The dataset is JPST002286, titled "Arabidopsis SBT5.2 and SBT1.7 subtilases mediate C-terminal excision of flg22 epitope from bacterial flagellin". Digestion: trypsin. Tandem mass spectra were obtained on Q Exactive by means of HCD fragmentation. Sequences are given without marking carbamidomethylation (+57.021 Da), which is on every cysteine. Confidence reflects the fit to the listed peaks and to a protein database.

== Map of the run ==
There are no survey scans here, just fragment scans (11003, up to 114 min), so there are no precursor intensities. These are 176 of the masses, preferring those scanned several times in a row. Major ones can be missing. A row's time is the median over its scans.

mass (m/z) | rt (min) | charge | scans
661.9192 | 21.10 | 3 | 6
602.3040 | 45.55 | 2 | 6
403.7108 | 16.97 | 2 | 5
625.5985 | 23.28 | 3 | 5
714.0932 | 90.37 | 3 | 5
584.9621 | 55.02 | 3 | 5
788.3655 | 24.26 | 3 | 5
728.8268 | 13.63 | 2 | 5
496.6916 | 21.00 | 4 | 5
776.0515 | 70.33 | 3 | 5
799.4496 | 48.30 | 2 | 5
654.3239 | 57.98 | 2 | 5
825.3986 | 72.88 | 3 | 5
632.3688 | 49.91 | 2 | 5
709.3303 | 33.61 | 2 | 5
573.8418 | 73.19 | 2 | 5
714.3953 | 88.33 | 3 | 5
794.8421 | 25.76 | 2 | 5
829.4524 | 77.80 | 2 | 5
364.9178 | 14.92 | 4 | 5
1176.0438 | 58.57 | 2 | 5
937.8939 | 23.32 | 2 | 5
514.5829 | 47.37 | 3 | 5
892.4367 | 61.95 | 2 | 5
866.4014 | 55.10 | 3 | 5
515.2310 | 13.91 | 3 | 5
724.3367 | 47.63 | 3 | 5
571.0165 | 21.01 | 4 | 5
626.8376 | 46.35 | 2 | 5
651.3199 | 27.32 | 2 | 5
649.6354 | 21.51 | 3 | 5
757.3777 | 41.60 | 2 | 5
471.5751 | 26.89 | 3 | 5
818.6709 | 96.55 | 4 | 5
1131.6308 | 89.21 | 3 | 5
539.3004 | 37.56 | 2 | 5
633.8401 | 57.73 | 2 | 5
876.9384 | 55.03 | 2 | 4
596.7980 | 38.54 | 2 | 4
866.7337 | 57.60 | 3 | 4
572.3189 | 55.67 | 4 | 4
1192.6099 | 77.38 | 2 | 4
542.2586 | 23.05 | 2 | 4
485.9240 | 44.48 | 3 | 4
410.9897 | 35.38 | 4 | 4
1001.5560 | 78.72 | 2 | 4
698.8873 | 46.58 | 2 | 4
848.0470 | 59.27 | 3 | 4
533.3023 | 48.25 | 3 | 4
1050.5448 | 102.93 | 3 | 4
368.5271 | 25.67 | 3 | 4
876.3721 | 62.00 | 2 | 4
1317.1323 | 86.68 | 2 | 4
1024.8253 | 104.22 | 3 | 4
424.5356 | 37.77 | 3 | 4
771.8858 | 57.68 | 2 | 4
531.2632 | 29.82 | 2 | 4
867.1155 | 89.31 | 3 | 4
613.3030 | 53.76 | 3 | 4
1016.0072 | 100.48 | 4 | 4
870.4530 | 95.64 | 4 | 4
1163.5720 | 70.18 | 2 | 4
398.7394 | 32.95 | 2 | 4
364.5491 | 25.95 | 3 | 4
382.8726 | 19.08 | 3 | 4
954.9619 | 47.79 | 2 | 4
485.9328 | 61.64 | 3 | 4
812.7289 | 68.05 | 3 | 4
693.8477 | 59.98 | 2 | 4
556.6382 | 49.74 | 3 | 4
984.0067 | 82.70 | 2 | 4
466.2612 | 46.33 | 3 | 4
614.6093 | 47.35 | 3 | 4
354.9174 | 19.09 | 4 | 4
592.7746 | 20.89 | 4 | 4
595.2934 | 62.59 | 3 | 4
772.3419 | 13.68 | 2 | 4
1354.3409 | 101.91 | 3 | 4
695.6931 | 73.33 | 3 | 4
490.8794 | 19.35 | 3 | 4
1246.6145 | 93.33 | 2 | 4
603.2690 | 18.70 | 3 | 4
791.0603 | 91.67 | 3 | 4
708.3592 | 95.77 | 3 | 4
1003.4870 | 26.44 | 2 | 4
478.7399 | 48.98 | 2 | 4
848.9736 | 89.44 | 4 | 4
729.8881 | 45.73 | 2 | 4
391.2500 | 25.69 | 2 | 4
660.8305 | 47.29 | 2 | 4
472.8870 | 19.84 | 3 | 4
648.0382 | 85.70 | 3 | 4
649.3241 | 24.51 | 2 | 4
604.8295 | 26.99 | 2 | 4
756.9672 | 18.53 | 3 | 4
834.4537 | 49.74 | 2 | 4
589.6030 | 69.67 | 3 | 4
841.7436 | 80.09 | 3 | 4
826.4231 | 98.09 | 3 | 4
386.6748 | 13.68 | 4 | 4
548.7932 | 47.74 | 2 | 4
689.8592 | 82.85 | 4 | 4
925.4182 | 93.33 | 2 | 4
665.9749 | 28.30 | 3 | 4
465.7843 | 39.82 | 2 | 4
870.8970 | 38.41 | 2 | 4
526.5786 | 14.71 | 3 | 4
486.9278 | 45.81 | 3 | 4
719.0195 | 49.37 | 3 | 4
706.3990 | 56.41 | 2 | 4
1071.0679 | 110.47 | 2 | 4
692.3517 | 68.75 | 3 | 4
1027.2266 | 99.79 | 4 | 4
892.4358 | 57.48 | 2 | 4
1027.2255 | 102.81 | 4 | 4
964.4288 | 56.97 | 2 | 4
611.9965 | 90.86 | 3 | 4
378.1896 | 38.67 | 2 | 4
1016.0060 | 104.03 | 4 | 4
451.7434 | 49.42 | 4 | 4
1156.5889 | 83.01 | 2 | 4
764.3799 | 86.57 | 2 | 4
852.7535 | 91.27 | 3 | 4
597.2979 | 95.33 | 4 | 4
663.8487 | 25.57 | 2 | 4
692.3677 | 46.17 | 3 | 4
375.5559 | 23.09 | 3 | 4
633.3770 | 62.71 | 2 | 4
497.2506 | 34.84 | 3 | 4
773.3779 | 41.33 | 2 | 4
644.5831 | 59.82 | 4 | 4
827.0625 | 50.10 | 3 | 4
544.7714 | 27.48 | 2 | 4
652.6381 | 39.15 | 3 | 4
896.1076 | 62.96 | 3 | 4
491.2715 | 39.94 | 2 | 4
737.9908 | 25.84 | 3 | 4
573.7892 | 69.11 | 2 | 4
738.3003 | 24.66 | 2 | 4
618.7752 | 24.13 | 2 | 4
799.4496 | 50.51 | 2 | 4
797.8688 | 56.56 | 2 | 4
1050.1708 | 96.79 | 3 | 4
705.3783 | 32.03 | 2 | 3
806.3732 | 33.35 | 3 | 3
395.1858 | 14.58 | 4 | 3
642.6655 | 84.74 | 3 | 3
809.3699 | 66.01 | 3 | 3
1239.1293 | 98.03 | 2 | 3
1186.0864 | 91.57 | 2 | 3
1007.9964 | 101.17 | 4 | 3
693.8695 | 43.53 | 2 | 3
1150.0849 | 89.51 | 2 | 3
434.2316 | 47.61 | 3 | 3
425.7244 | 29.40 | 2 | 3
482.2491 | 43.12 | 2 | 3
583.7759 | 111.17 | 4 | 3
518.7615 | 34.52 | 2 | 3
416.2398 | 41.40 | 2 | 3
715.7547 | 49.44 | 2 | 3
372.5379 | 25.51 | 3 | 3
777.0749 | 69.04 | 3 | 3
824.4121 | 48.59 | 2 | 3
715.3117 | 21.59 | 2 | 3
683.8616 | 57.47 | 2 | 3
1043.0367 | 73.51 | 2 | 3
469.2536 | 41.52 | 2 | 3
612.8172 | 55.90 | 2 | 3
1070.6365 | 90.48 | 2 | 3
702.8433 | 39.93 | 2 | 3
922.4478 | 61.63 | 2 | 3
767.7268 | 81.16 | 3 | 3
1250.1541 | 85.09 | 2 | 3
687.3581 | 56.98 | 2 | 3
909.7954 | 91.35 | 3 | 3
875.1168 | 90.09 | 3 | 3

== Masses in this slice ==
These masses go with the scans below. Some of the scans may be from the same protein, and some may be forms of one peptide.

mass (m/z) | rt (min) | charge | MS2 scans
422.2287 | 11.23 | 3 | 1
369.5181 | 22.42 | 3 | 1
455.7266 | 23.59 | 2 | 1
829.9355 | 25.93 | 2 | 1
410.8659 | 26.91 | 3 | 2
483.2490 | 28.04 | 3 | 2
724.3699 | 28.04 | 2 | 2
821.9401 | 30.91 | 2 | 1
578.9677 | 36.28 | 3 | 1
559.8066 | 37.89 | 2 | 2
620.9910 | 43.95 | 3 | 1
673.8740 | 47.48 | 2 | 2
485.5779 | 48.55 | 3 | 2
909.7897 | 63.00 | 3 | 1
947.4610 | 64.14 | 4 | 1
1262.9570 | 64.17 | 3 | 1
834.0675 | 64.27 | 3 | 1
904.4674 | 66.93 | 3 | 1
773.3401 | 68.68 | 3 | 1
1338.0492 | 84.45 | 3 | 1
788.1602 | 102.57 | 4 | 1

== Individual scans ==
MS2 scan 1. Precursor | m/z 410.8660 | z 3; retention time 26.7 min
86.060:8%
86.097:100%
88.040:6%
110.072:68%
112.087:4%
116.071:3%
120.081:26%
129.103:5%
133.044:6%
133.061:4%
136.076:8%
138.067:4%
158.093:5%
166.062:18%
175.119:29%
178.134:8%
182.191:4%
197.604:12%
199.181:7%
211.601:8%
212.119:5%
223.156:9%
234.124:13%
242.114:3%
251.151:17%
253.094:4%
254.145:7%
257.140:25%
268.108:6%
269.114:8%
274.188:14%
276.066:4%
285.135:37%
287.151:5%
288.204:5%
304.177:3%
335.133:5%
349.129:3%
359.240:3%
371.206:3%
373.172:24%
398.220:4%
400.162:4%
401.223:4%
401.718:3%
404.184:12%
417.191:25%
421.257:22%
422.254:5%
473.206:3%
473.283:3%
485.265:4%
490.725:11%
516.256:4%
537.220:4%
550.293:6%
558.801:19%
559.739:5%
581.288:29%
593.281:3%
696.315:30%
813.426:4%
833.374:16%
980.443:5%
Putative peptide: LHFHDCFVR [0.99]
From: Peroxidase 22 (PER22, P24102, Arabidopsis thaliana) (or a close relative)
Peak annotations:
* 86.097 = imm L/I
* 110.072 = imm H
* 285.135 = internal HF
* 696.315 = y(5)
* 581.288 = y(4)
* 175.119 = y(1)
* 120.081 = imm F
* 417.191 = y(6)++
* 257.140 = internal HF-CO
* 373.172 = y(8)+++
* 421.257 = y(3)
* 251.151 = b(2)
* 833.374 = y(6)
* 274.188 = y(2)
* 490.725 = y(7)++
* 223.156 = a(2)
* 133.044 = imm C(cam)
* 88.040 = imm D
* 980.443 = y(7)
* 158.093 = y(1)-NH3
* 253.094 = internal HD
* 398.220 = b(3)
* 537.220 = internal HFHD
* 400.162 = internal FHD
* 112.087 = imm R-NH3
* 276.066 = internal DC

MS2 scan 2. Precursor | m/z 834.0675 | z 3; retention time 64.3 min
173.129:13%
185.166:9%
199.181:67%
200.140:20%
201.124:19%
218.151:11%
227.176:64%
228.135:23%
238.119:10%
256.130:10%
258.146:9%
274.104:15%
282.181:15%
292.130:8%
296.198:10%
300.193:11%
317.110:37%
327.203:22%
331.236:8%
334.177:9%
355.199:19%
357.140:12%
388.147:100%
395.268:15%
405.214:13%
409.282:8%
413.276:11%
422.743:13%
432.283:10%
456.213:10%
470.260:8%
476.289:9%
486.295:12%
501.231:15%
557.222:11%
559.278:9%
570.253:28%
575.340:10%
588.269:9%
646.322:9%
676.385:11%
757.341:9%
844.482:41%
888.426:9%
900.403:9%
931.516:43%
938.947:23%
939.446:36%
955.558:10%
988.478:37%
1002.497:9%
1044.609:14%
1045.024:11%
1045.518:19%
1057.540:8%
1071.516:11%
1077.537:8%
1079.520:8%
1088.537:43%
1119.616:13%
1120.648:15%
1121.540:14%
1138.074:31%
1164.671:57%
Putative peptide: MSVASFYNPGSDAEISPATSLVEK [0.90]
From: 1-aminocyclopropane-1-carboxylate oxidase 2 (ACO2, Q41931, Arabidopsis thaliana)
Peak annotations:
* 931.516 = y(9)
* 844.482 = y(8)
* 939.446 = y(18)++
* 1044.609 = y(10)
* 422.743 = y(8)++
* 676.385 = y(6)
* 575.340 = y(5)
* 258.146 = y(2)-H2O
* 900.403 = b(8)

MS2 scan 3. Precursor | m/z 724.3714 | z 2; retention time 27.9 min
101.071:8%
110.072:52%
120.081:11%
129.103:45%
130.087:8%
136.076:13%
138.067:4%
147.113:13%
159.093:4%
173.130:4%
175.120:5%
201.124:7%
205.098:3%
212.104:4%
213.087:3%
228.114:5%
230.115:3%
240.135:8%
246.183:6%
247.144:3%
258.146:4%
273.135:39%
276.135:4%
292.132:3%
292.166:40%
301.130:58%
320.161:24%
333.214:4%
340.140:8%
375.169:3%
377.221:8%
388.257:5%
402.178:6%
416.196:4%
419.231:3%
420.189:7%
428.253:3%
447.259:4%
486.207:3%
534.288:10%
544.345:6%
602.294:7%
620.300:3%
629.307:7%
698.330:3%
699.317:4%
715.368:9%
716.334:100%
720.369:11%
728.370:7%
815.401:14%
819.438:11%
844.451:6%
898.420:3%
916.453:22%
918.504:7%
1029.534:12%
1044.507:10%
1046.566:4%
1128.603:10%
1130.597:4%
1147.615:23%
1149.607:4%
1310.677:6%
Putative peptide: HYTQVVWSNSVK [0.99]
From: CAP (Cysteine-rich secretory proteins, Antigen 5, and Pathogenesis-related 1 protein) superfamily protein (At1g50050, F4I4X9, Arabidopsis thaliana)
Peak annotations:
* 301.130 = b(2)
* 110.072 = imm H
* 129.103 = y(1)-H2O
* 273.135 = a(2)
* 1147.615 = y(10)
* 136.076 = imm Y
* 147.113 = y(1)
* 1029.534 = y(9)-NH3
* 720.369 = y(6)
* 819.438 = y(7)
* 534.288 = y(5)
* 715.368 = precursor-H2O++
* 130.087 = y(1)-NH3
* 101.071 = imm Q
* 629.307 = b(5)
* 918.504 = y(8)
* 728.370 = b(6)
* 1310.677 = y(11)
* 246.183 = y(2)
* 402.178 = b(3)
* 159.093 = imm W
* 447.259 = y(4)
* 212.104 = internal TQ-H2O
* 1046.566 = y(9)
* 1130.597 = y(10)-NH3
* 333.214 = y(3)
* 230.115 = internal TQ
* 428.253 = internal TQVV
Looks chimeric with: ISGFQTVPSNNER (2+), giving y(1) 175.120, b(2) 201.124, b(3) 258.146, y(6) 716.334, y(7) 815.401, y(8) 916.453, y(9) 1044.507

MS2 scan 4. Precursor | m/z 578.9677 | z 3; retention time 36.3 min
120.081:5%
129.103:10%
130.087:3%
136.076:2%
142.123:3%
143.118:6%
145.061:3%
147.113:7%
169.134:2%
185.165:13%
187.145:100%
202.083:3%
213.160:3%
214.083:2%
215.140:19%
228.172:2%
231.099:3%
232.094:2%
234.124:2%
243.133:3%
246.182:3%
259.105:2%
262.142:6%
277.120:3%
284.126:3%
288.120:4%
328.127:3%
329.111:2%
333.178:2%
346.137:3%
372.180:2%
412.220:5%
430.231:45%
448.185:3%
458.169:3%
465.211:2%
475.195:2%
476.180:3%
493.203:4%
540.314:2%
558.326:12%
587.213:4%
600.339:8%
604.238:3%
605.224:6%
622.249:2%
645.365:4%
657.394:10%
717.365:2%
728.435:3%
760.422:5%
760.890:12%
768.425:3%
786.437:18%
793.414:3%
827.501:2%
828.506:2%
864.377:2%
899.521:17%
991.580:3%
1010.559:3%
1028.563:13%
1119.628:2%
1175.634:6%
Putative peptide: TLSGSNFEIEVKPADK [0.99]
From: Ubiquitin receptor RAD23d (RAD23D, Q84L30, Arabidopsis thaliana)
Peak annotations:
* 187.145 = a(2)
* 430.231 = y(4)
* 215.140 = b(2)
* 786.437 = y(7)
* 899.521 = y(8)
* 1028.563 = y(9)
* 760.890 = y(14)++
* 558.326 = y(5)
* 657.394 = y(6)
* 129.103 = y(1)-H2O
* 147.113 = y(1)
* 1175.634 = y(10)
* 262.142 = y(2)
* 120.081 = imm F
* 412.220 = y(4)-H2O
* 130.087 = y(1)-NH3
* 346.137 = internal SGSN
* 202.083 = internal SN
* 243.133 = internal EI
* 145.061 = internal SG
* 284.126 = internal PAD
* 768.425 = y(7)-H2O
* 1010.559 = y(9)-H2O
* 277.120 = internal FE
* 333.178 = y(3)
* 372.180 = internal EIE
* 232.094 = internal SGS
* 540.314 = y(5)-H2O
* 259.105 = internal GSN
* 228.172 = internal VK
* 214.083 = internal SGS-H2O
* 717.365 = y(13)++

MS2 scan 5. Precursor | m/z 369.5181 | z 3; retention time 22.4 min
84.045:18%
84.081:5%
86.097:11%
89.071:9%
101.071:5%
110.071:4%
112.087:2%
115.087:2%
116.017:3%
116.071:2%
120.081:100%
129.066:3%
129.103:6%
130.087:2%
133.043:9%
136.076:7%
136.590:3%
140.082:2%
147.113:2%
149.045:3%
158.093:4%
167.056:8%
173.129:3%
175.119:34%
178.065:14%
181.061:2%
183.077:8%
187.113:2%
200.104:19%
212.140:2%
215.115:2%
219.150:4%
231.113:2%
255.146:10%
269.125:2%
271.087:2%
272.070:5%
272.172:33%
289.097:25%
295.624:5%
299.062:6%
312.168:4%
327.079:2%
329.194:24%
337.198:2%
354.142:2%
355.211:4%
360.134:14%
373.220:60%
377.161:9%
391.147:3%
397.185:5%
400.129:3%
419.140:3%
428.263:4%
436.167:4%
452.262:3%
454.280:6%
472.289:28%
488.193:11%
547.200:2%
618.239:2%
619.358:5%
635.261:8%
Putative peptide: AQCQFVTPR [0.99]
From: Peroxidase 22 (PER22, P24102, Arabidopsis thaliana) (or a close relative)
Peak annotations:
* 120.081 = imm F
* 373.220 = y(3)
* 175.119 = y(1)
* 272.172 = y(2)
* 472.289 = y(4)
* 289.097 = internal QC
* 200.104 = b(2)
* 84.045 = imm Q-NH3
* 360.134 = b(3)
* 488.193 = b(4)
* 255.146 = y(2)-NH3
* 133.043 = imm C(cam)
* 183.077 = b(2)-NH3
* 635.261 = b(5)
* 454.280 = y(4)-H2O
* 619.358 = y(5)
* 101.071 = imm Q
* 436.167 = internal CQF
* 355.211 = y(3)-H2O
* 158.093 = y(1)-NH3
* 136.590 = y(2)++
* 187.113 = y(3)++
* 618.239 = b(5)-NH3
* 112.087 = imm R-NH3

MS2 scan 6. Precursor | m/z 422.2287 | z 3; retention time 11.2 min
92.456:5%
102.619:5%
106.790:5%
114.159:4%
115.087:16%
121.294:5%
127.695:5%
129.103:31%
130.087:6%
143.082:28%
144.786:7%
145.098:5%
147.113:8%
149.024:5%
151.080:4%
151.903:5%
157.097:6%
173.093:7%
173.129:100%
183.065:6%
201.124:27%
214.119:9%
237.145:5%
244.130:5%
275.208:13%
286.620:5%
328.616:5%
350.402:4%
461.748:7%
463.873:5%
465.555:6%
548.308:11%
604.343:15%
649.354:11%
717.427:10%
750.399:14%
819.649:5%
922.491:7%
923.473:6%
Putative peptide: SLAAATTTSADKK [0.99]
From: Non-specific lipid-transfer protein 8 (LTP8, Q9ZPW9, Arabidopsis thaliana)
Peak annotations:
* 173.129 = a(2)
* 129.103 = y(1)-H2O
* 143.082 = internal AA
* 201.124 = b(2)
* 115.087 = internal AA-CO
* 750.399 = y(7)
* 275.208 = y(2)
* 649.354 = y(6)
* 548.308 = y(5)
* 214.119 = internal AAA
* 147.113 = y(1)
* 173.093 = internal AT
* 922.491 = y(9)
* 461.748 = y(9)++
* 130.087 = y(1)-NH3
* 244.130 = internal DK
* 145.098 = internal AT-CO

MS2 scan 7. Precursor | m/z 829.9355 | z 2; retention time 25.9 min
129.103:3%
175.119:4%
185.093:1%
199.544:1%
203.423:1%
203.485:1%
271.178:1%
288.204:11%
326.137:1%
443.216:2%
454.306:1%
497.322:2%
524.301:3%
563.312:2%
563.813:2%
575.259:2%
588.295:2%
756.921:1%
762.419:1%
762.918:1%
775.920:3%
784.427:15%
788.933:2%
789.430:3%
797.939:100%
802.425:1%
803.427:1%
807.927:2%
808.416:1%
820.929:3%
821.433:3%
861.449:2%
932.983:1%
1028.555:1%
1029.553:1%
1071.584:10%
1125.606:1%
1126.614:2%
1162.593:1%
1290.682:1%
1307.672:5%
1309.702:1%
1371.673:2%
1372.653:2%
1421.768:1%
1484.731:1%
Putative peptide: M(ox)GNLRPLTGTQGEIR [0.90]
From: Peroxidase 22 (PER22, P24102, Arabidopsis thaliana)
Peak annotations:
* 797.939 = precursor-CH4SO++
* 288.204 = y(2)
* 1071.584 = y(10)
* 1307.672 = b(13)-CH4SO
* 175.119 = y(1)
* 821.433 = precursor-NH3++
* 820.929 = precursor-H2O++
* 1371.673 = b(13)
* 588.295 = b(5)
* 861.449 = y(8)
* 271.178 = y(2)-NH3

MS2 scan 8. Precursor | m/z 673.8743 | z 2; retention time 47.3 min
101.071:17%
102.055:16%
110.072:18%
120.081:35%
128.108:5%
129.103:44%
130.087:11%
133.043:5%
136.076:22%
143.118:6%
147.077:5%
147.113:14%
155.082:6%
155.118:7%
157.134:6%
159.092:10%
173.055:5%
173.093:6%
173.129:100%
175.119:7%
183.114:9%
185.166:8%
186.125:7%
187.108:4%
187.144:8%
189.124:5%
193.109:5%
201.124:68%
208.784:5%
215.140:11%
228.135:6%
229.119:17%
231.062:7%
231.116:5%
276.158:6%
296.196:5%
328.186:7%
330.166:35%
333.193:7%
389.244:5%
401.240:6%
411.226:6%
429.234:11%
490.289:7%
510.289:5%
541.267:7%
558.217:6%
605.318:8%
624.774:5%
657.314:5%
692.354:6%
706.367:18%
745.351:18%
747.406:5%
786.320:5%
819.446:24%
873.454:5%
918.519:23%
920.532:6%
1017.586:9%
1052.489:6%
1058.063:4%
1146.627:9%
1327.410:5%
Putative peptide: TVEVVLTDTLEK [0.99]
From: Protein AIG2 A (AIG2A, P54121, Arabidopsis thaliana)
Peak annotations:
* 173.129 = a(2)
* 201.124 = b(2)
* 129.103 = y(1)-H2O
* 330.166 = b(3)
* 819.446 = y(7)
* 918.519 = y(8)
* 706.367 = y(6)
* 229.119 = internal VE
* 102.055 = imm E
* 147.113 = y(1)
* 130.087 = y(1)-NH3
* 429.234 = b(4)
* 215.140 = internal LT
* 1017.586 = y(9)
* 183.114 = b(2)-H2O
* 1146.627 = y(10)
* 605.318 = y(5)
* 187.144 = internal LT-CO
* 328.186 = internal VEV
* 490.289 = y(4)
* 401.240 = a(4)
* 411.226 = b(4)-H2O
* 276.158 = y(2)
* 389.244 = y(3)
* 510.289 = b(5)-H2O

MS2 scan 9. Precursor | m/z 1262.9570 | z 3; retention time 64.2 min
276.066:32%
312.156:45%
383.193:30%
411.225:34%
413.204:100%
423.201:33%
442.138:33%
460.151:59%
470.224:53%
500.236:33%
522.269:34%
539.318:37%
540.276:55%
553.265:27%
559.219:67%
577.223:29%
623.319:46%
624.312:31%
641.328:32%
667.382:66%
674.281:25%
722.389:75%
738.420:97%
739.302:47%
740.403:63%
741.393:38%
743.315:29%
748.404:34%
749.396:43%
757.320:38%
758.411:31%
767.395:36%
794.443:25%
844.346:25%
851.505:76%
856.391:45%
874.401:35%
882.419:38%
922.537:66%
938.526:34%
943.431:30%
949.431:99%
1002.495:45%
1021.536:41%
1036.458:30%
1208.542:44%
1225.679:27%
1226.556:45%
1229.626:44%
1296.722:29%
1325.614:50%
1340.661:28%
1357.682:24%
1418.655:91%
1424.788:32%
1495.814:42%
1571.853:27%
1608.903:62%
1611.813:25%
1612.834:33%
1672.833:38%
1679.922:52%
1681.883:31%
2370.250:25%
Putative peptide: SVANSVTVKPELAQALASNCGASLPVDASPTVDCTTVG [0.90]
From: Non-specific lipid-transfer protein 8 (LTP8, Q9ZPW9, Arabidopsis thaliana)
Peak annotations:
* 413.204 = internal PTVD
* 949.431 = y(9)
* 1418.655 = y(14)
* 740.403 = b(8)-H2O
* 1608.903 = b(16)
* 540.276 = b(6)-H2O
* 470.224 = internal PVDAS
* 1679.922 = b(17)
* 312.156 = internal PVD
* 1495.814 = b(15)
* 741.393 = b(8)-NH3
* 411.225 = internal PELA
* 748.404 = b(15)++
* 1424.788 = b(14)
* 641.328 = b(7)-H2O
* 758.411 = b(8)
* 1036.458 = y(10)
* 383.193 = internal PVDA
* 1296.722 = b(13)
* 1340.661 = b(27)++
* 1225.679 = b(12)
* 674.281 = internal PTVDCT

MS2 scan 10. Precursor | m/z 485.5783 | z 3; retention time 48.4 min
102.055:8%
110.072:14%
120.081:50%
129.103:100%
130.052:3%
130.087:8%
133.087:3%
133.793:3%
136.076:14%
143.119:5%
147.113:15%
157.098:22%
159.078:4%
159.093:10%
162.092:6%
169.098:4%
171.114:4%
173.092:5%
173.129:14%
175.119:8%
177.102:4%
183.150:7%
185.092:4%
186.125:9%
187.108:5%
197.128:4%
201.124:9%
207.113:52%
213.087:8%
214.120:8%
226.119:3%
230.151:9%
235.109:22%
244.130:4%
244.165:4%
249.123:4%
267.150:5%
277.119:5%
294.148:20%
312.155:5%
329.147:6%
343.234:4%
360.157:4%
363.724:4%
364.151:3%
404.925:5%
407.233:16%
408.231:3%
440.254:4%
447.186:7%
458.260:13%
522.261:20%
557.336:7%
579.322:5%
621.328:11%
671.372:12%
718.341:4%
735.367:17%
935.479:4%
Putative peptide: GVSFETVNVDLM(ox)K [0.99]
From: Glutathione S-transferase F10 (GSTF10, P42761, Arabidopsis thaliana)
Peak annotations:
* 129.103 = a(2)
* 207.113 = internal SF-CO
* 120.081 = imm F
* 157.098 = b(2)
* 235.109 = internal SF
* 522.261 = y(4)
* 294.148 = y(2)
* 735.367 = y(6)
* 407.233 = y(3)
* 147.113 = y(1)
* 173.129 = internal TV-CO
* 458.260 = y(4)-CH4SO
* 671.372 = y(6)-CH4SO
* 621.328 = y(5)
* 186.125 = internal VN-CO
* 230.151 = y(2)-CH4SO
* 201.124 = internal TV
* 102.055 = imm E
* 214.120 = internal VN
* 130.087 = y(1)-NH3
* 329.147 = internal NVD
* 187.108 = internal VS
* 277.119 = internal FE
* 343.234 = y(3)-CH4SO
* 718.341 = y(6)-NH3
* 249.123 = internal FE-CO
* 244.130 = b(3)
* 169.098 = internal VS-H2O
* 226.119 = b(3)-H2O
* 364.151 = internal SFE

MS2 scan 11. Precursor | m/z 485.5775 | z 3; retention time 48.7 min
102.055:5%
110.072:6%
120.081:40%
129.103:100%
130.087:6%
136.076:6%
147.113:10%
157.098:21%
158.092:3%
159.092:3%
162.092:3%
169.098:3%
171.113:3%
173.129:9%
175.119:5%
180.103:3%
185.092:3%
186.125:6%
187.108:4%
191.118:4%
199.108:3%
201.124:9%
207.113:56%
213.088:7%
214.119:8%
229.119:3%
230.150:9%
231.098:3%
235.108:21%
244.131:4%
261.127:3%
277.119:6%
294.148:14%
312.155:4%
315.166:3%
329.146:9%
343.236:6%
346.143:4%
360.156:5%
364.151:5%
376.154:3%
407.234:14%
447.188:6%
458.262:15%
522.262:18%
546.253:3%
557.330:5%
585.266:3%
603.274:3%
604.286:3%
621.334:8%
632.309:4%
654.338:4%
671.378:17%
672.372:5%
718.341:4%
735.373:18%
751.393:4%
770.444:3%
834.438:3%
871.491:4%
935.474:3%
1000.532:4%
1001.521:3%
Same precursor as scan 10 and at about the same time. Recurring here: that scan's b(2), b(3), y(1), y(2), y(3), y(4), y(5) and y(6).
Putative peptide: GVSFETVNVDLM(ox)K [0.99]
From: Glutathione S-transferase F10 (GSTF10, P42761, Arabidopsis thaliana)
Peak annotations:
* 129.103 = a(2)
* 207.113 = internal SF-CO
* 120.081 = imm F
* 157.098 = b(2)
* 235.108 = internal SF
* 522.262 = y(4)
* 735.373 = y(6)
* 671.378 = y(6)-CH4SO
* 458.262 = y(4)-CH4SO
* 294.148 = y(2)
* 407.234 = y(3)
* 147.113 = y(1)
* 230.150 = y(2)-CH4SO
* 329.146 = internal NVD
* 173.129 = internal TV-CO
* 201.124 = internal TV
* 214.119 = internal VN
* 621.334 = y(5)
* 213.088 = internal ET-H2O
* 186.125 = internal VN-CO
* 130.087 = y(1)-NH3
* 343.236 = y(3)-CH4SO
* 277.119 = y(2)-NH3
* 557.330 = y(5)-CH4SO
* 102.055 = imm E
* 364.151 = internal SFE
* 1000.532 = y(9)-CH4SO
* 718.341 = y(6)-NH3
* 187.108 = internal VS
* 346.143 = internal SFE-H2O
* 871.491 = y(8)-CH4SO
* 244.131 = b(3)
* 231.098 = internal ET
* 229.119 = internal DL
* 603.274 = b(6)-H2O
* 770.444 = y(7)-CH4SO
* 169.098 = internal VS-H2O
* 315.166 = internal TVN
* 834.438 = y(7)
* 376.154 = internal DLM(ox)
* 261.127 = internal LM(ox)

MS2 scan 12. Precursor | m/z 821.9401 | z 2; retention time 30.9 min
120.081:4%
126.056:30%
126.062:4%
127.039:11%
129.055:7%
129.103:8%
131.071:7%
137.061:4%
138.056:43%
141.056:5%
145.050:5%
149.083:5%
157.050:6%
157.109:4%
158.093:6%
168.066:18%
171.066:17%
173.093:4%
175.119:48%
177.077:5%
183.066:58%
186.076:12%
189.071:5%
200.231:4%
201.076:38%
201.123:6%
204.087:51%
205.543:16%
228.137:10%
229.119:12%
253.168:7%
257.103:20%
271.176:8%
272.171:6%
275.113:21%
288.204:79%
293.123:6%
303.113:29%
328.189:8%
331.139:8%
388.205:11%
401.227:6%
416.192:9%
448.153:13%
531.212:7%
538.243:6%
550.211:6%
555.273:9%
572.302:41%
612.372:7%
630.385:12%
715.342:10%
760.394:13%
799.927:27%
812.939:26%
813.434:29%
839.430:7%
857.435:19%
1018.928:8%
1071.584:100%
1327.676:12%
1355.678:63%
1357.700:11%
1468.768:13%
Relative to scan 7, the neutral mass is about 15.99 Da lighter. Recurring here: that scan's y(1), y(2) and y(10). Moved by the same mass: that scan's b(5) to 572.302, b(13) to 1355.678.
Putative peptide: MGNLRPLTGTQGEIR [0.99]
From: Peroxidase 22 (PER22, P24102, Arabidopsis thaliana)
Peak annotations:
* 1071.584 = y(10)
* 288.204 = y(2)
* 1355.678 = b(13)
* 175.119 = y(1)
* 572.302 = b(5)
* 303.113 = b(3)
* 813.434 = precursor-NH3++
* 812.939 = precursor-H2O++
* 275.113 = a(3)
* 1468.768 = b(14)
* 760.394 = y(7)
* 1327.676 = a(13)
* 388.205 = a(4)
* 228.137 = internal NL
* 416.192 = b(4)
* 555.273 = b(5)-NH3
* 271.176 = y(2)-NH3
* 158.093 = y(1)-NH3
* 189.071 = b(2)
* 157.109 = y(1)-H2O

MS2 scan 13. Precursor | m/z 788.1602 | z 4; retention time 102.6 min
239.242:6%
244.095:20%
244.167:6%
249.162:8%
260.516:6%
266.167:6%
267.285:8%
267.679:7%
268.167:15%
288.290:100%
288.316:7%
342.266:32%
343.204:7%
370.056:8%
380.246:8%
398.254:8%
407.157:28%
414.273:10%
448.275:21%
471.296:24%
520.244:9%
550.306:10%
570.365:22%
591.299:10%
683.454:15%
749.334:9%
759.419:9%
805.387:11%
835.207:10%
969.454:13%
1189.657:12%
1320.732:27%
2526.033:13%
Putative peptide: NEYLAGDFVSLADLAHLPFTEYLVGPIGK [0.90]
From: Glutathione S-transferase F10 (GSTF10, P42761, Arabidopsis thaliana)
Peak annotations:
* 407.157 = b(3)
* 1320.732 = y(12)
* 471.296 = y(5)
* 570.365 = y(6)
* 244.095 = b(2)
* 268.167 = internal GPI
* 683.454 = y(7)
* 414.273 = y(4)
* 520.244 = b(4)

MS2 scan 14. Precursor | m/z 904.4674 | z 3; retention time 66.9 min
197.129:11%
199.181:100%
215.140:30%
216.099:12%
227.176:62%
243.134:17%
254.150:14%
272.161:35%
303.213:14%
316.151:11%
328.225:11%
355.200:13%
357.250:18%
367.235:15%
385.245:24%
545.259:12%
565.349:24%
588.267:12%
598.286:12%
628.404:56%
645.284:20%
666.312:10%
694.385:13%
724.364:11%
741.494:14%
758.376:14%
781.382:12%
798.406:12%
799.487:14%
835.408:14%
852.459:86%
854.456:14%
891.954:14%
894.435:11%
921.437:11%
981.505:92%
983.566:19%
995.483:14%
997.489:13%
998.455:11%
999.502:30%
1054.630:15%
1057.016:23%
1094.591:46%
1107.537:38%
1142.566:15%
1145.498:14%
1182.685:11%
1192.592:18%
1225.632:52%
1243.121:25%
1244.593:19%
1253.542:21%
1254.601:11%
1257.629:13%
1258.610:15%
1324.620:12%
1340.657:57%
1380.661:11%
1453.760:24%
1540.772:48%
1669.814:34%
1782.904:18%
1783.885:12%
Putative peptide: ILTGLTDSQLESLDMIEGTEYVRK [0.99]
From: Protein AIG2 A (AIG2A, P54121, Arabidopsis thaliana)
Peak annotations:
* 199.181 = a(2)
* 981.505 = y(8)
* 852.459 = y(7)
* 227.176 = b(2)
* 1340.657 = y(11)
* 1225.632 = y(10)
* 1540.772 = y(13)
* 1094.591 = y(9)
* 1107.537 = y(19)++
* 272.161 = internal LTG
* 1669.814 = y(14)
* 999.502 = y(17)++
* 215.140 = internal LT
* 1243.121 = y(22)++
* 385.245 = b(4)
* 565.349 = y(4)
* 1057.016 = y(18)++
* 1782.904 = y(15)
* 357.250 = a(4)
* 1192.592 = y(21)++
* 243.134 = internal LE
* 367.235 = b(4)-H2O
* 835.408 = y(14)++
* 891.954 = y(15)++
* 254.150 = internal LTG-H2O
* 303.213 = y(2)
* 694.385 = y(5)
* 216.099 = internal SQ
* 328.225 = b(3)
* 197.129 = internal LT-H2O
* 316.151 = internal SLD

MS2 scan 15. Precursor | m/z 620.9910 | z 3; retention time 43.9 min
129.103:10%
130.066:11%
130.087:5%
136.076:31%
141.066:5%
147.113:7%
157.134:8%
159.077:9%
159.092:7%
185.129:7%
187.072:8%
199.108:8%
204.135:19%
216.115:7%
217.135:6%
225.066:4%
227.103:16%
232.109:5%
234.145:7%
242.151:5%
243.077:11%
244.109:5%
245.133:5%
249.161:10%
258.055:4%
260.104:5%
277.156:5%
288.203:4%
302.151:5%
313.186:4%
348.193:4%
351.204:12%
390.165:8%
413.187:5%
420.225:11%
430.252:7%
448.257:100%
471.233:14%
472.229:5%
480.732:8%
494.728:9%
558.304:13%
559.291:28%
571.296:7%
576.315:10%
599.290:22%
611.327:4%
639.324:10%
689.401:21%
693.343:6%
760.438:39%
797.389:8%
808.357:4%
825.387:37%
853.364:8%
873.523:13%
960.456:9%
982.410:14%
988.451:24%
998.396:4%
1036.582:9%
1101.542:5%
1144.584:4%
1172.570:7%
Putative peptide: GEQRQPEYLAIQPFGK [0.99]
From: Glutathione S-transferase F10 (GSTF10, P42761, Arabidopsis thaliana)
Peak annotations:
* 448.257 = y(4)
* 760.438 = y(7)
* 825.387 = b(7)
* 136.076 = imm Y
* 559.291 = y(5)-NH3
* 988.451 = b(8)
* 599.290 = b(5)
* 689.401 = y(6)
* 204.135 = y(2)
* 227.103 = internal PE
* 471.233 = b(4)
* 873.523 = y(8)
* 351.204 = y(3)
* 576.315 = y(5)
* 129.103 = y(1)-H2O
* 249.161 = internal YL-CO
* 494.728 = b(8)++
* 1036.582 = y(9)
* 960.456 = a(8)
* 159.077 = a(2)
* 797.389 = a(7)
* 199.108 = internal PE-CO
* 157.134 = internal LA-CO
* 390.165 = internal PEY
* 187.072 = b(2)
* 1172.570 = b(10)
* 147.113 = y(1)
* 571.296 = a(5)
* 185.129 = internal LA
* 1101.542 = b(9)
* 242.151 = internal IQ
* 130.087 = y(1)-NH3
* 302.151 = internal PFG
* 277.156 = internal YL
* 348.193 = internal YLA
* 313.186 = internal AIQ
* 1144.584 = a(10)
* 808.357 = b(7)-NH3

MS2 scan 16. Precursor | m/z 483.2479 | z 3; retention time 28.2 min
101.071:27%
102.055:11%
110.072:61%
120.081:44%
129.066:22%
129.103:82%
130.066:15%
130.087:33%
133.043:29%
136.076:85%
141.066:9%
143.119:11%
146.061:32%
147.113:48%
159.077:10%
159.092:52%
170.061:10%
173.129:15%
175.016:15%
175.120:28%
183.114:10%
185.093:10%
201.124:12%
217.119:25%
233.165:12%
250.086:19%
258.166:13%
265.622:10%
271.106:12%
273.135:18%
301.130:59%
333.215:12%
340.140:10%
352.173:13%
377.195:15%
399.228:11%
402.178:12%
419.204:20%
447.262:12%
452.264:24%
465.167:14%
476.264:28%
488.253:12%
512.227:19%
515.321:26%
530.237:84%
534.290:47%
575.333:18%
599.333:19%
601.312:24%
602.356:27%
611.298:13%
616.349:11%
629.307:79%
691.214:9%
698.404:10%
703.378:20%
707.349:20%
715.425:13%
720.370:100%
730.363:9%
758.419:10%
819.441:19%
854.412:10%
Same neutral mass as scan 3, in a different charge state and at about the same time. The peaks in common include that scan's b(3), b(5), y(1), y(3), y(4), y(5), y(6) and y(7).
Putative peptide: HYTQVVWSNSVK [0.99]
From: CAP (Cysteine-rich secretory proteins, Antigen 5, and Pathogenesis-related 1 protein) superfamily protein (At1g50050, F4I4X9, Arabidopsis thaliana)
Peak annotations:
* 720.370 = y(6)
* 136.076 = imm Y
* 530.237 = b(4)
* 129.103 = y(1)-H2O
* 629.307 = b(5)
* 110.072 = imm H
* 301.130 = b(2)
* 159.092 = imm W
* 147.113 = y(1)
* 534.290 = y(5)
* 130.087 = y(1)-NH3
* 101.071 = imm Q
* 601.312 = a(5)
* 819.441 = y(7)
* 512.227 = b(4)-H2O
* 273.135 = a(2)
* 352.173 = y(6)-NH3++
* 611.298 = b(5)-H2O
* 333.215 = y(3)
* 402.178 = b(3)
* 447.262 = y(4)
* 265.622 = b(4)++

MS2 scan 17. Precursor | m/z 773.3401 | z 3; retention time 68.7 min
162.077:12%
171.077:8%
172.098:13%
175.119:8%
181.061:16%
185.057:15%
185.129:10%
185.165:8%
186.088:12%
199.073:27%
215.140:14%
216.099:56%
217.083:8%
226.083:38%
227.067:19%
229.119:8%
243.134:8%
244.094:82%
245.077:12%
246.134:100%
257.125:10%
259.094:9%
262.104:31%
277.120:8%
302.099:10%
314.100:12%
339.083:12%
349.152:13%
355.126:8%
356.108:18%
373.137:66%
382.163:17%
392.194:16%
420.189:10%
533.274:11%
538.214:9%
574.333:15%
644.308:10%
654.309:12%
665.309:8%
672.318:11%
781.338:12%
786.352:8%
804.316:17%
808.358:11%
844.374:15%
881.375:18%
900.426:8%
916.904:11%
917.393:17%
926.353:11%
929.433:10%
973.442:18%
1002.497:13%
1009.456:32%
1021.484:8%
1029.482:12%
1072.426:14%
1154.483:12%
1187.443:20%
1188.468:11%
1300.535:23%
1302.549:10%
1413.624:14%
Putative peptide: NEELAANYLLDHMHEFEDQ [0.99]
From: Ubiquitin receptor RAD23d (RAD23D, Q84L30, Arabidopsis thaliana)
Peak annotations:
* 244.094 = b(2)
* 373.137 = b(3)
* 216.099 = a(2)
* 226.083 = b(2)-H2O
* 262.104 = y(2)
* 1300.535 = y(10)
* 1187.443 = y(9)
* 227.067 = b(2)-NH3
* 973.442 = y(16)++
* 356.108 = b(3)-NH3
* 881.375 = y(14)++
* 804.316 = y(6)
* 1072.426 = y(8)
* 215.140 = internal EL-CO
* 1413.624 = y(11)
* 349.152 = internal ANY
* 245.077 = y(2)-NH3
* 186.088 = internal AN
* 916.904 = y(15)++
* 420.189 = internal AANY
* 185.129 = internal LA
* 257.125 = internal AAN
* 538.214 = y(4)
* 259.094 = internal EE
* 355.126 = b(3)-H2O
* 229.119 = internal LD
* 277.120 = internal EF
* 243.134 = internal EL

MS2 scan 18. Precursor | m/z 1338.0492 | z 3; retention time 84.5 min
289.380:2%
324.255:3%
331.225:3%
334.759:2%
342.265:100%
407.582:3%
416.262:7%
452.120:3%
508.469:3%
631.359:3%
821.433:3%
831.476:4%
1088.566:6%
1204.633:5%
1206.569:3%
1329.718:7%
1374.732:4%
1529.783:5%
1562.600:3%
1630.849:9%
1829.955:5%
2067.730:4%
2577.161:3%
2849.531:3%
Putative peptide: not identified

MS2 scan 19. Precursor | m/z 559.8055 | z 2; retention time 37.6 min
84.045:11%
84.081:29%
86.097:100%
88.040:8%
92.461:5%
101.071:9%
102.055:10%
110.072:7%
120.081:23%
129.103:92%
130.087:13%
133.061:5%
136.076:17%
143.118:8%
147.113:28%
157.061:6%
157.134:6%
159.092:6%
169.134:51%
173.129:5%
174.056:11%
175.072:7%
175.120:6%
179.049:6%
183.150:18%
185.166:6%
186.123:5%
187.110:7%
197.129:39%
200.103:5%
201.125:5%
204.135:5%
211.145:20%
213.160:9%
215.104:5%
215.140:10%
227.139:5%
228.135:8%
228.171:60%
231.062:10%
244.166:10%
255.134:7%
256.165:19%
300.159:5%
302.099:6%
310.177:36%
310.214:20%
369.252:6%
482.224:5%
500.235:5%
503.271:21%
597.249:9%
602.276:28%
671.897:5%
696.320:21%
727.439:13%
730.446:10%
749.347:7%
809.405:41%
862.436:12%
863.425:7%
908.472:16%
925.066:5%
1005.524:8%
Putative peptide: IPVLVDGDYK [0.99]
From: Glutathione S-transferase F10 (GSTF10, P42761, Arabidopsis thaliana)
Peak annotations:
* 86.097 = imm L/I
* 129.103 = y(1)-H2O
* 809.405 = y(7)
* 310.177 = y(2)
* 84.081 = imm K-NH3
* 147.113 = y(1)
* 696.320 = y(6)
* 503.271 = y(9)++
* 310.214 = b(3)
* 211.145 = b(2)
* 183.150 = a(2)
* 136.076 = imm Y
* 908.472 = y(8)
* 130.087 = y(1)-NH3
* 597.249 = y(5)
* 1005.524 = y(9)
* 88.040 = imm D
* 482.224 = y(4)

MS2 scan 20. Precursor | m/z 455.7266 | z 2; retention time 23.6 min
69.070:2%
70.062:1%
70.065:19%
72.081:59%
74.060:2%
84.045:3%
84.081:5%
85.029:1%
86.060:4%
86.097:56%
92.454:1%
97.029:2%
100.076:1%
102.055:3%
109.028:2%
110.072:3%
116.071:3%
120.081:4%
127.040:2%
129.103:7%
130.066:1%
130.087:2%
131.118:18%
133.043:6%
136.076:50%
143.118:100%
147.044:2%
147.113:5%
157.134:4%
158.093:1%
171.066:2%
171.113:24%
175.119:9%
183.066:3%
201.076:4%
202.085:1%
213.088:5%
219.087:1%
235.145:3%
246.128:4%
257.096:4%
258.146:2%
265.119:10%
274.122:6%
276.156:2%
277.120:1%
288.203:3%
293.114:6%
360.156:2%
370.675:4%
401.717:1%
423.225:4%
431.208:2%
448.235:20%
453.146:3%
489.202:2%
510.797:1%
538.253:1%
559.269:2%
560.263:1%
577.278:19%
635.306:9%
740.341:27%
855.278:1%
Putative peptide: AVYECLR [0.99]
From: Ribulose bisphosphate carboxylase large chain (rbcL, O03042, Arabidopsis thaliana) (or a close relative)
Peak annotations:
* 143.118 = a(2)
* 72.081 = imm V
* 86.097 = imm L/I
* 136.076 = imm Y
* 740.341 = y(5)
* 171.113 = b(2)
* 448.235 = y(3)
* 577.278 = y(4)
* 265.119 = internal YE-CO
* 175.119 = y(1)
* 274.122 = internal CL
* 133.043 = imm C(cam)
* 293.114 = internal YE
* 246.128 = internal CL-CO
* 370.675 = y(5)++
* 288.203 = y(2)
* 84.045 = imm E-H2O
* 102.055 = imm E
* 453.146 = internal YEC
* 559.269 = y(4)-H2O
* 431.208 = y(3)-NH3
* 158.093 = y(1)-NH3

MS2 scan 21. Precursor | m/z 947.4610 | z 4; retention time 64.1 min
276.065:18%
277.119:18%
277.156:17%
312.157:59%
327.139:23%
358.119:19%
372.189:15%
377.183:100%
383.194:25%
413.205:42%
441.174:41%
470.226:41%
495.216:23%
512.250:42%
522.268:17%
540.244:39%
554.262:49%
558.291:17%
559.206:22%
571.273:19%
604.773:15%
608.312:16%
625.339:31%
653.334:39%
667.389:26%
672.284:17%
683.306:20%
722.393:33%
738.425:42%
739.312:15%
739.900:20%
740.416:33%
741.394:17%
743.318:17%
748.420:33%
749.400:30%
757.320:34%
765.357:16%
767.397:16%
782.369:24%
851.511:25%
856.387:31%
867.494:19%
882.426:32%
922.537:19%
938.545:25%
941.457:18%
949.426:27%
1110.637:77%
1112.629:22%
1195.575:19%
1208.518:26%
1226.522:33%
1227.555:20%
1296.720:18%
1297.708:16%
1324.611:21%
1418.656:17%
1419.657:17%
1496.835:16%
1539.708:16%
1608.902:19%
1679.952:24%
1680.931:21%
Same neutral mass as scan 9, at another charge and at about the same time. Recurring here: that scan's b(13), b(15)++, b(16), b(17), y(9) and y(14).
Putative peptide: SVANSVTVKPELAQALASNCGASLPVDASPTVDCTTVG [0.60]
From: Non-specific lipid-transfer protein 8 (LTP8, Q9ZPW9, Arabidopsis thaliana), if the peptide is right
Peak annotations:
* 748.420 = b(15)++
* 949.426 = y(9)
* 1679.952 = b(17)
* 739.900 = b(15)-NH3++
* 1608.902 = b(16)
* 1296.720 = b(13)
* 558.291 = b(6)
* 1419.657 = y(14) 13C
* 1418.656 = y(14)
* 372.189 = b(4)

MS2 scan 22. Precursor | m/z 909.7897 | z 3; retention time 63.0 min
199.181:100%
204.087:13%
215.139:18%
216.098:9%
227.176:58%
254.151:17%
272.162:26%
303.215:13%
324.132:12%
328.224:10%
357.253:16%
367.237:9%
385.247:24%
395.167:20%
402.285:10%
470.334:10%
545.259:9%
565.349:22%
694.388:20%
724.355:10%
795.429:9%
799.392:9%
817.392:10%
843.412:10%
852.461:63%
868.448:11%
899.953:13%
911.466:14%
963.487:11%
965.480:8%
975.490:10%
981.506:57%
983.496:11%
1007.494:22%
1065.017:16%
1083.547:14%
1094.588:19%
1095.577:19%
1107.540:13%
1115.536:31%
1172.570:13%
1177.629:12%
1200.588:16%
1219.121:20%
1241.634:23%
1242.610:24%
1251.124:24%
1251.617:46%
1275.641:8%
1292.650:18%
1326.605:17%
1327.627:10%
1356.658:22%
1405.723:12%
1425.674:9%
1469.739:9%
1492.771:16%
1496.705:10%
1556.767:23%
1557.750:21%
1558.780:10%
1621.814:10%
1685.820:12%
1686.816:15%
Against scan 14, this peptide measures about 15.97 Da heavier. Shared peaks include that scan's b(3), b(4), y(2), y(4), y(5), y(7), y(8) and y(9). Shifted by that mass, divided by the ion's charge: scan 14's y(13) to 1556.767, y(15)++ to 899.953, y(17)++ to 1007.494, y(18)++ to 1065.017, y(19)++ to 1115.536.
Putative peptide: ILTGLTDSQLESLDM(ox)IEGTEYVRK [0.90]
From: Protein AIG2 A (AIG2A, P54121, Arabidopsis thaliana)
Peak annotations:
* 199.181 = a(2)
* 852.461 = y(7)
* 227.176 = b(2)
* 981.506 = y(8)
* 1251.617 = y(22)++ 13C
* 1115.536 = y(19)++
* 272.162 = internal LTG
* 1251.124 = y(22)++
* 385.247 = b(4)
* 1242.610 = y(22)-NH3++
* 1556.767 = y(13)
* 1241.634 = y(10)
* 1356.658 = y(11)
* 565.349 = y(4)
* 1007.494 = y(17)++
* 694.388 = y(5)
* 1219.121 = y(22)-CH4SO++
* 1094.588 = y(9)
* 215.139 = internal LT
* 1292.650 = y(11)-CH4SO
* 254.151 = internal LTG-H2O
* 357.253 = a(4)
* 1200.588 = y(21)++
* 1065.017 = y(18)++
* 1492.771 = y(13)-CH4SO
* 1686.816 = y(14) 13C
* 303.215 = y(2)
* 899.953 = y(15)++
* 1177.629 = y(10)-CH4SO
* 1685.820 = y(14)
* 963.487 = y(8)-H2O
* 1621.814 = y(14)-CH4SO
* 843.412 = y(14)++
* 328.224 = b(3)
* 402.285 = y(3)
* 216.098 = internal SQ
* 367.237 = b(4)-H2O
* 1469.739 = y(12)

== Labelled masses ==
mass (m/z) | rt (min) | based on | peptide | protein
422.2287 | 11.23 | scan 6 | SLAAATTTSADKK | LTP8
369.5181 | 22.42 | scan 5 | AQCQFVTPR | PER22 (or a close relative)
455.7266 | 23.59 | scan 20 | AVYECLR | rbcL (or a close relative)
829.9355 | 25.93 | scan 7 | M(ox)GNLRPLTGTQGEIR | PER22
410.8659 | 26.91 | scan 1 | LHFHDCFVR | PER22 (or a close relative)
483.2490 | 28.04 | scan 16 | HYTQVVWSNSVK | CAP (Cysteine-rich secretory proteins, Antigen 5, and Pathogenesis-related 1 protein) superfamily protein (F4I4X9)
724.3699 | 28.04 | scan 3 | HYTQVVWSNSVK | CAP (Cysteine-rich secretory proteins, Antigen 5, and Pathogenesis-related 1 protein) superfamily protein (F4I4X9)
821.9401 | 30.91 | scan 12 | MGNLRPLTGTQGEIR | PER22
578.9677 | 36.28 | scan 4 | TLSGSNFEIEVKPADK | RAD23D
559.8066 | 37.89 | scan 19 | IPVLVDGDYK | GSTF10
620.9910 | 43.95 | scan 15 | GEQRQPEYLAIQPFGK | GSTF10
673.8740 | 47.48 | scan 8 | TVEVVLTDTLEK | AIG2A
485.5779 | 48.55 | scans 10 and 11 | GVSFETVNVDLM(ox)K | GSTF10
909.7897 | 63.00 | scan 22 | ILTGLTDSQLESLDM(ox)IEGTEYVRK | AIG2A
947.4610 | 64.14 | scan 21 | SVANSVTVKPELAQALASNCGASLPVDASPTVDCTTVG (uncertain) | LTP8, if the peptide is right
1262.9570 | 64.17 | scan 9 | SVANSVTVKPELAQALASNCGASLPVDASPTVDCTTVG | LTP8
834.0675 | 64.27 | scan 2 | MSVASFYNPGSDAEISPATSLVEK | ACO2
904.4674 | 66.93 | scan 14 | ILTGLTDSQLESLDMIEGTEYVRK | AIG2A
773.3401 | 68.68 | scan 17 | NEELAANYLLDHMHEFEDQ | RAD23D
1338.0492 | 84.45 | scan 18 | unknown | -
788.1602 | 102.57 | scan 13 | NEYLAGDFVSLADLAHLPFTEYLVGPIGK | GSTF10

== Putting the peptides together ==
- Scans 1, 5, 7 and 12: 3 peptides of Peroxidase 22 (PER22, P24102, Arabidopsis thaliana). These scans cover residues 68-76, 204-212 and 312-326 of its 349 residues. 2 of the peptides could also come from a close relative.
- Scans 4 and 17: 2 peptides of Ubiquitin receptor RAD23d (RAD23D, Q84L30, Arabidopsis thaliana). These scans cover residues 7-22 and 360-378 of its 378 residues.
- Scans 6 and 9: 2 peptides of Non-specific lipid-transfer protein 8 (LTP8, Q9ZPW9, Arabidopsis thaliana). These scans cover residues 59-71 and 79-116 of its 116 residues. Scan 21 may belong here too.
- Scans 8, 14 and 22: 2 peptides of Protein AIG2 A (AIG2A, P54121, Arabidopsis thaliana). These scans cover residues 67-102 of its 170 residues.
- Scans 10, 11, 13, 15 and 19: 4 peptides of Glutathione S-transferase F10 (GSTF10, P42761, Arabidopsis thaliana). These scans cover residues 24-62 and 153-181 of its 215 residues.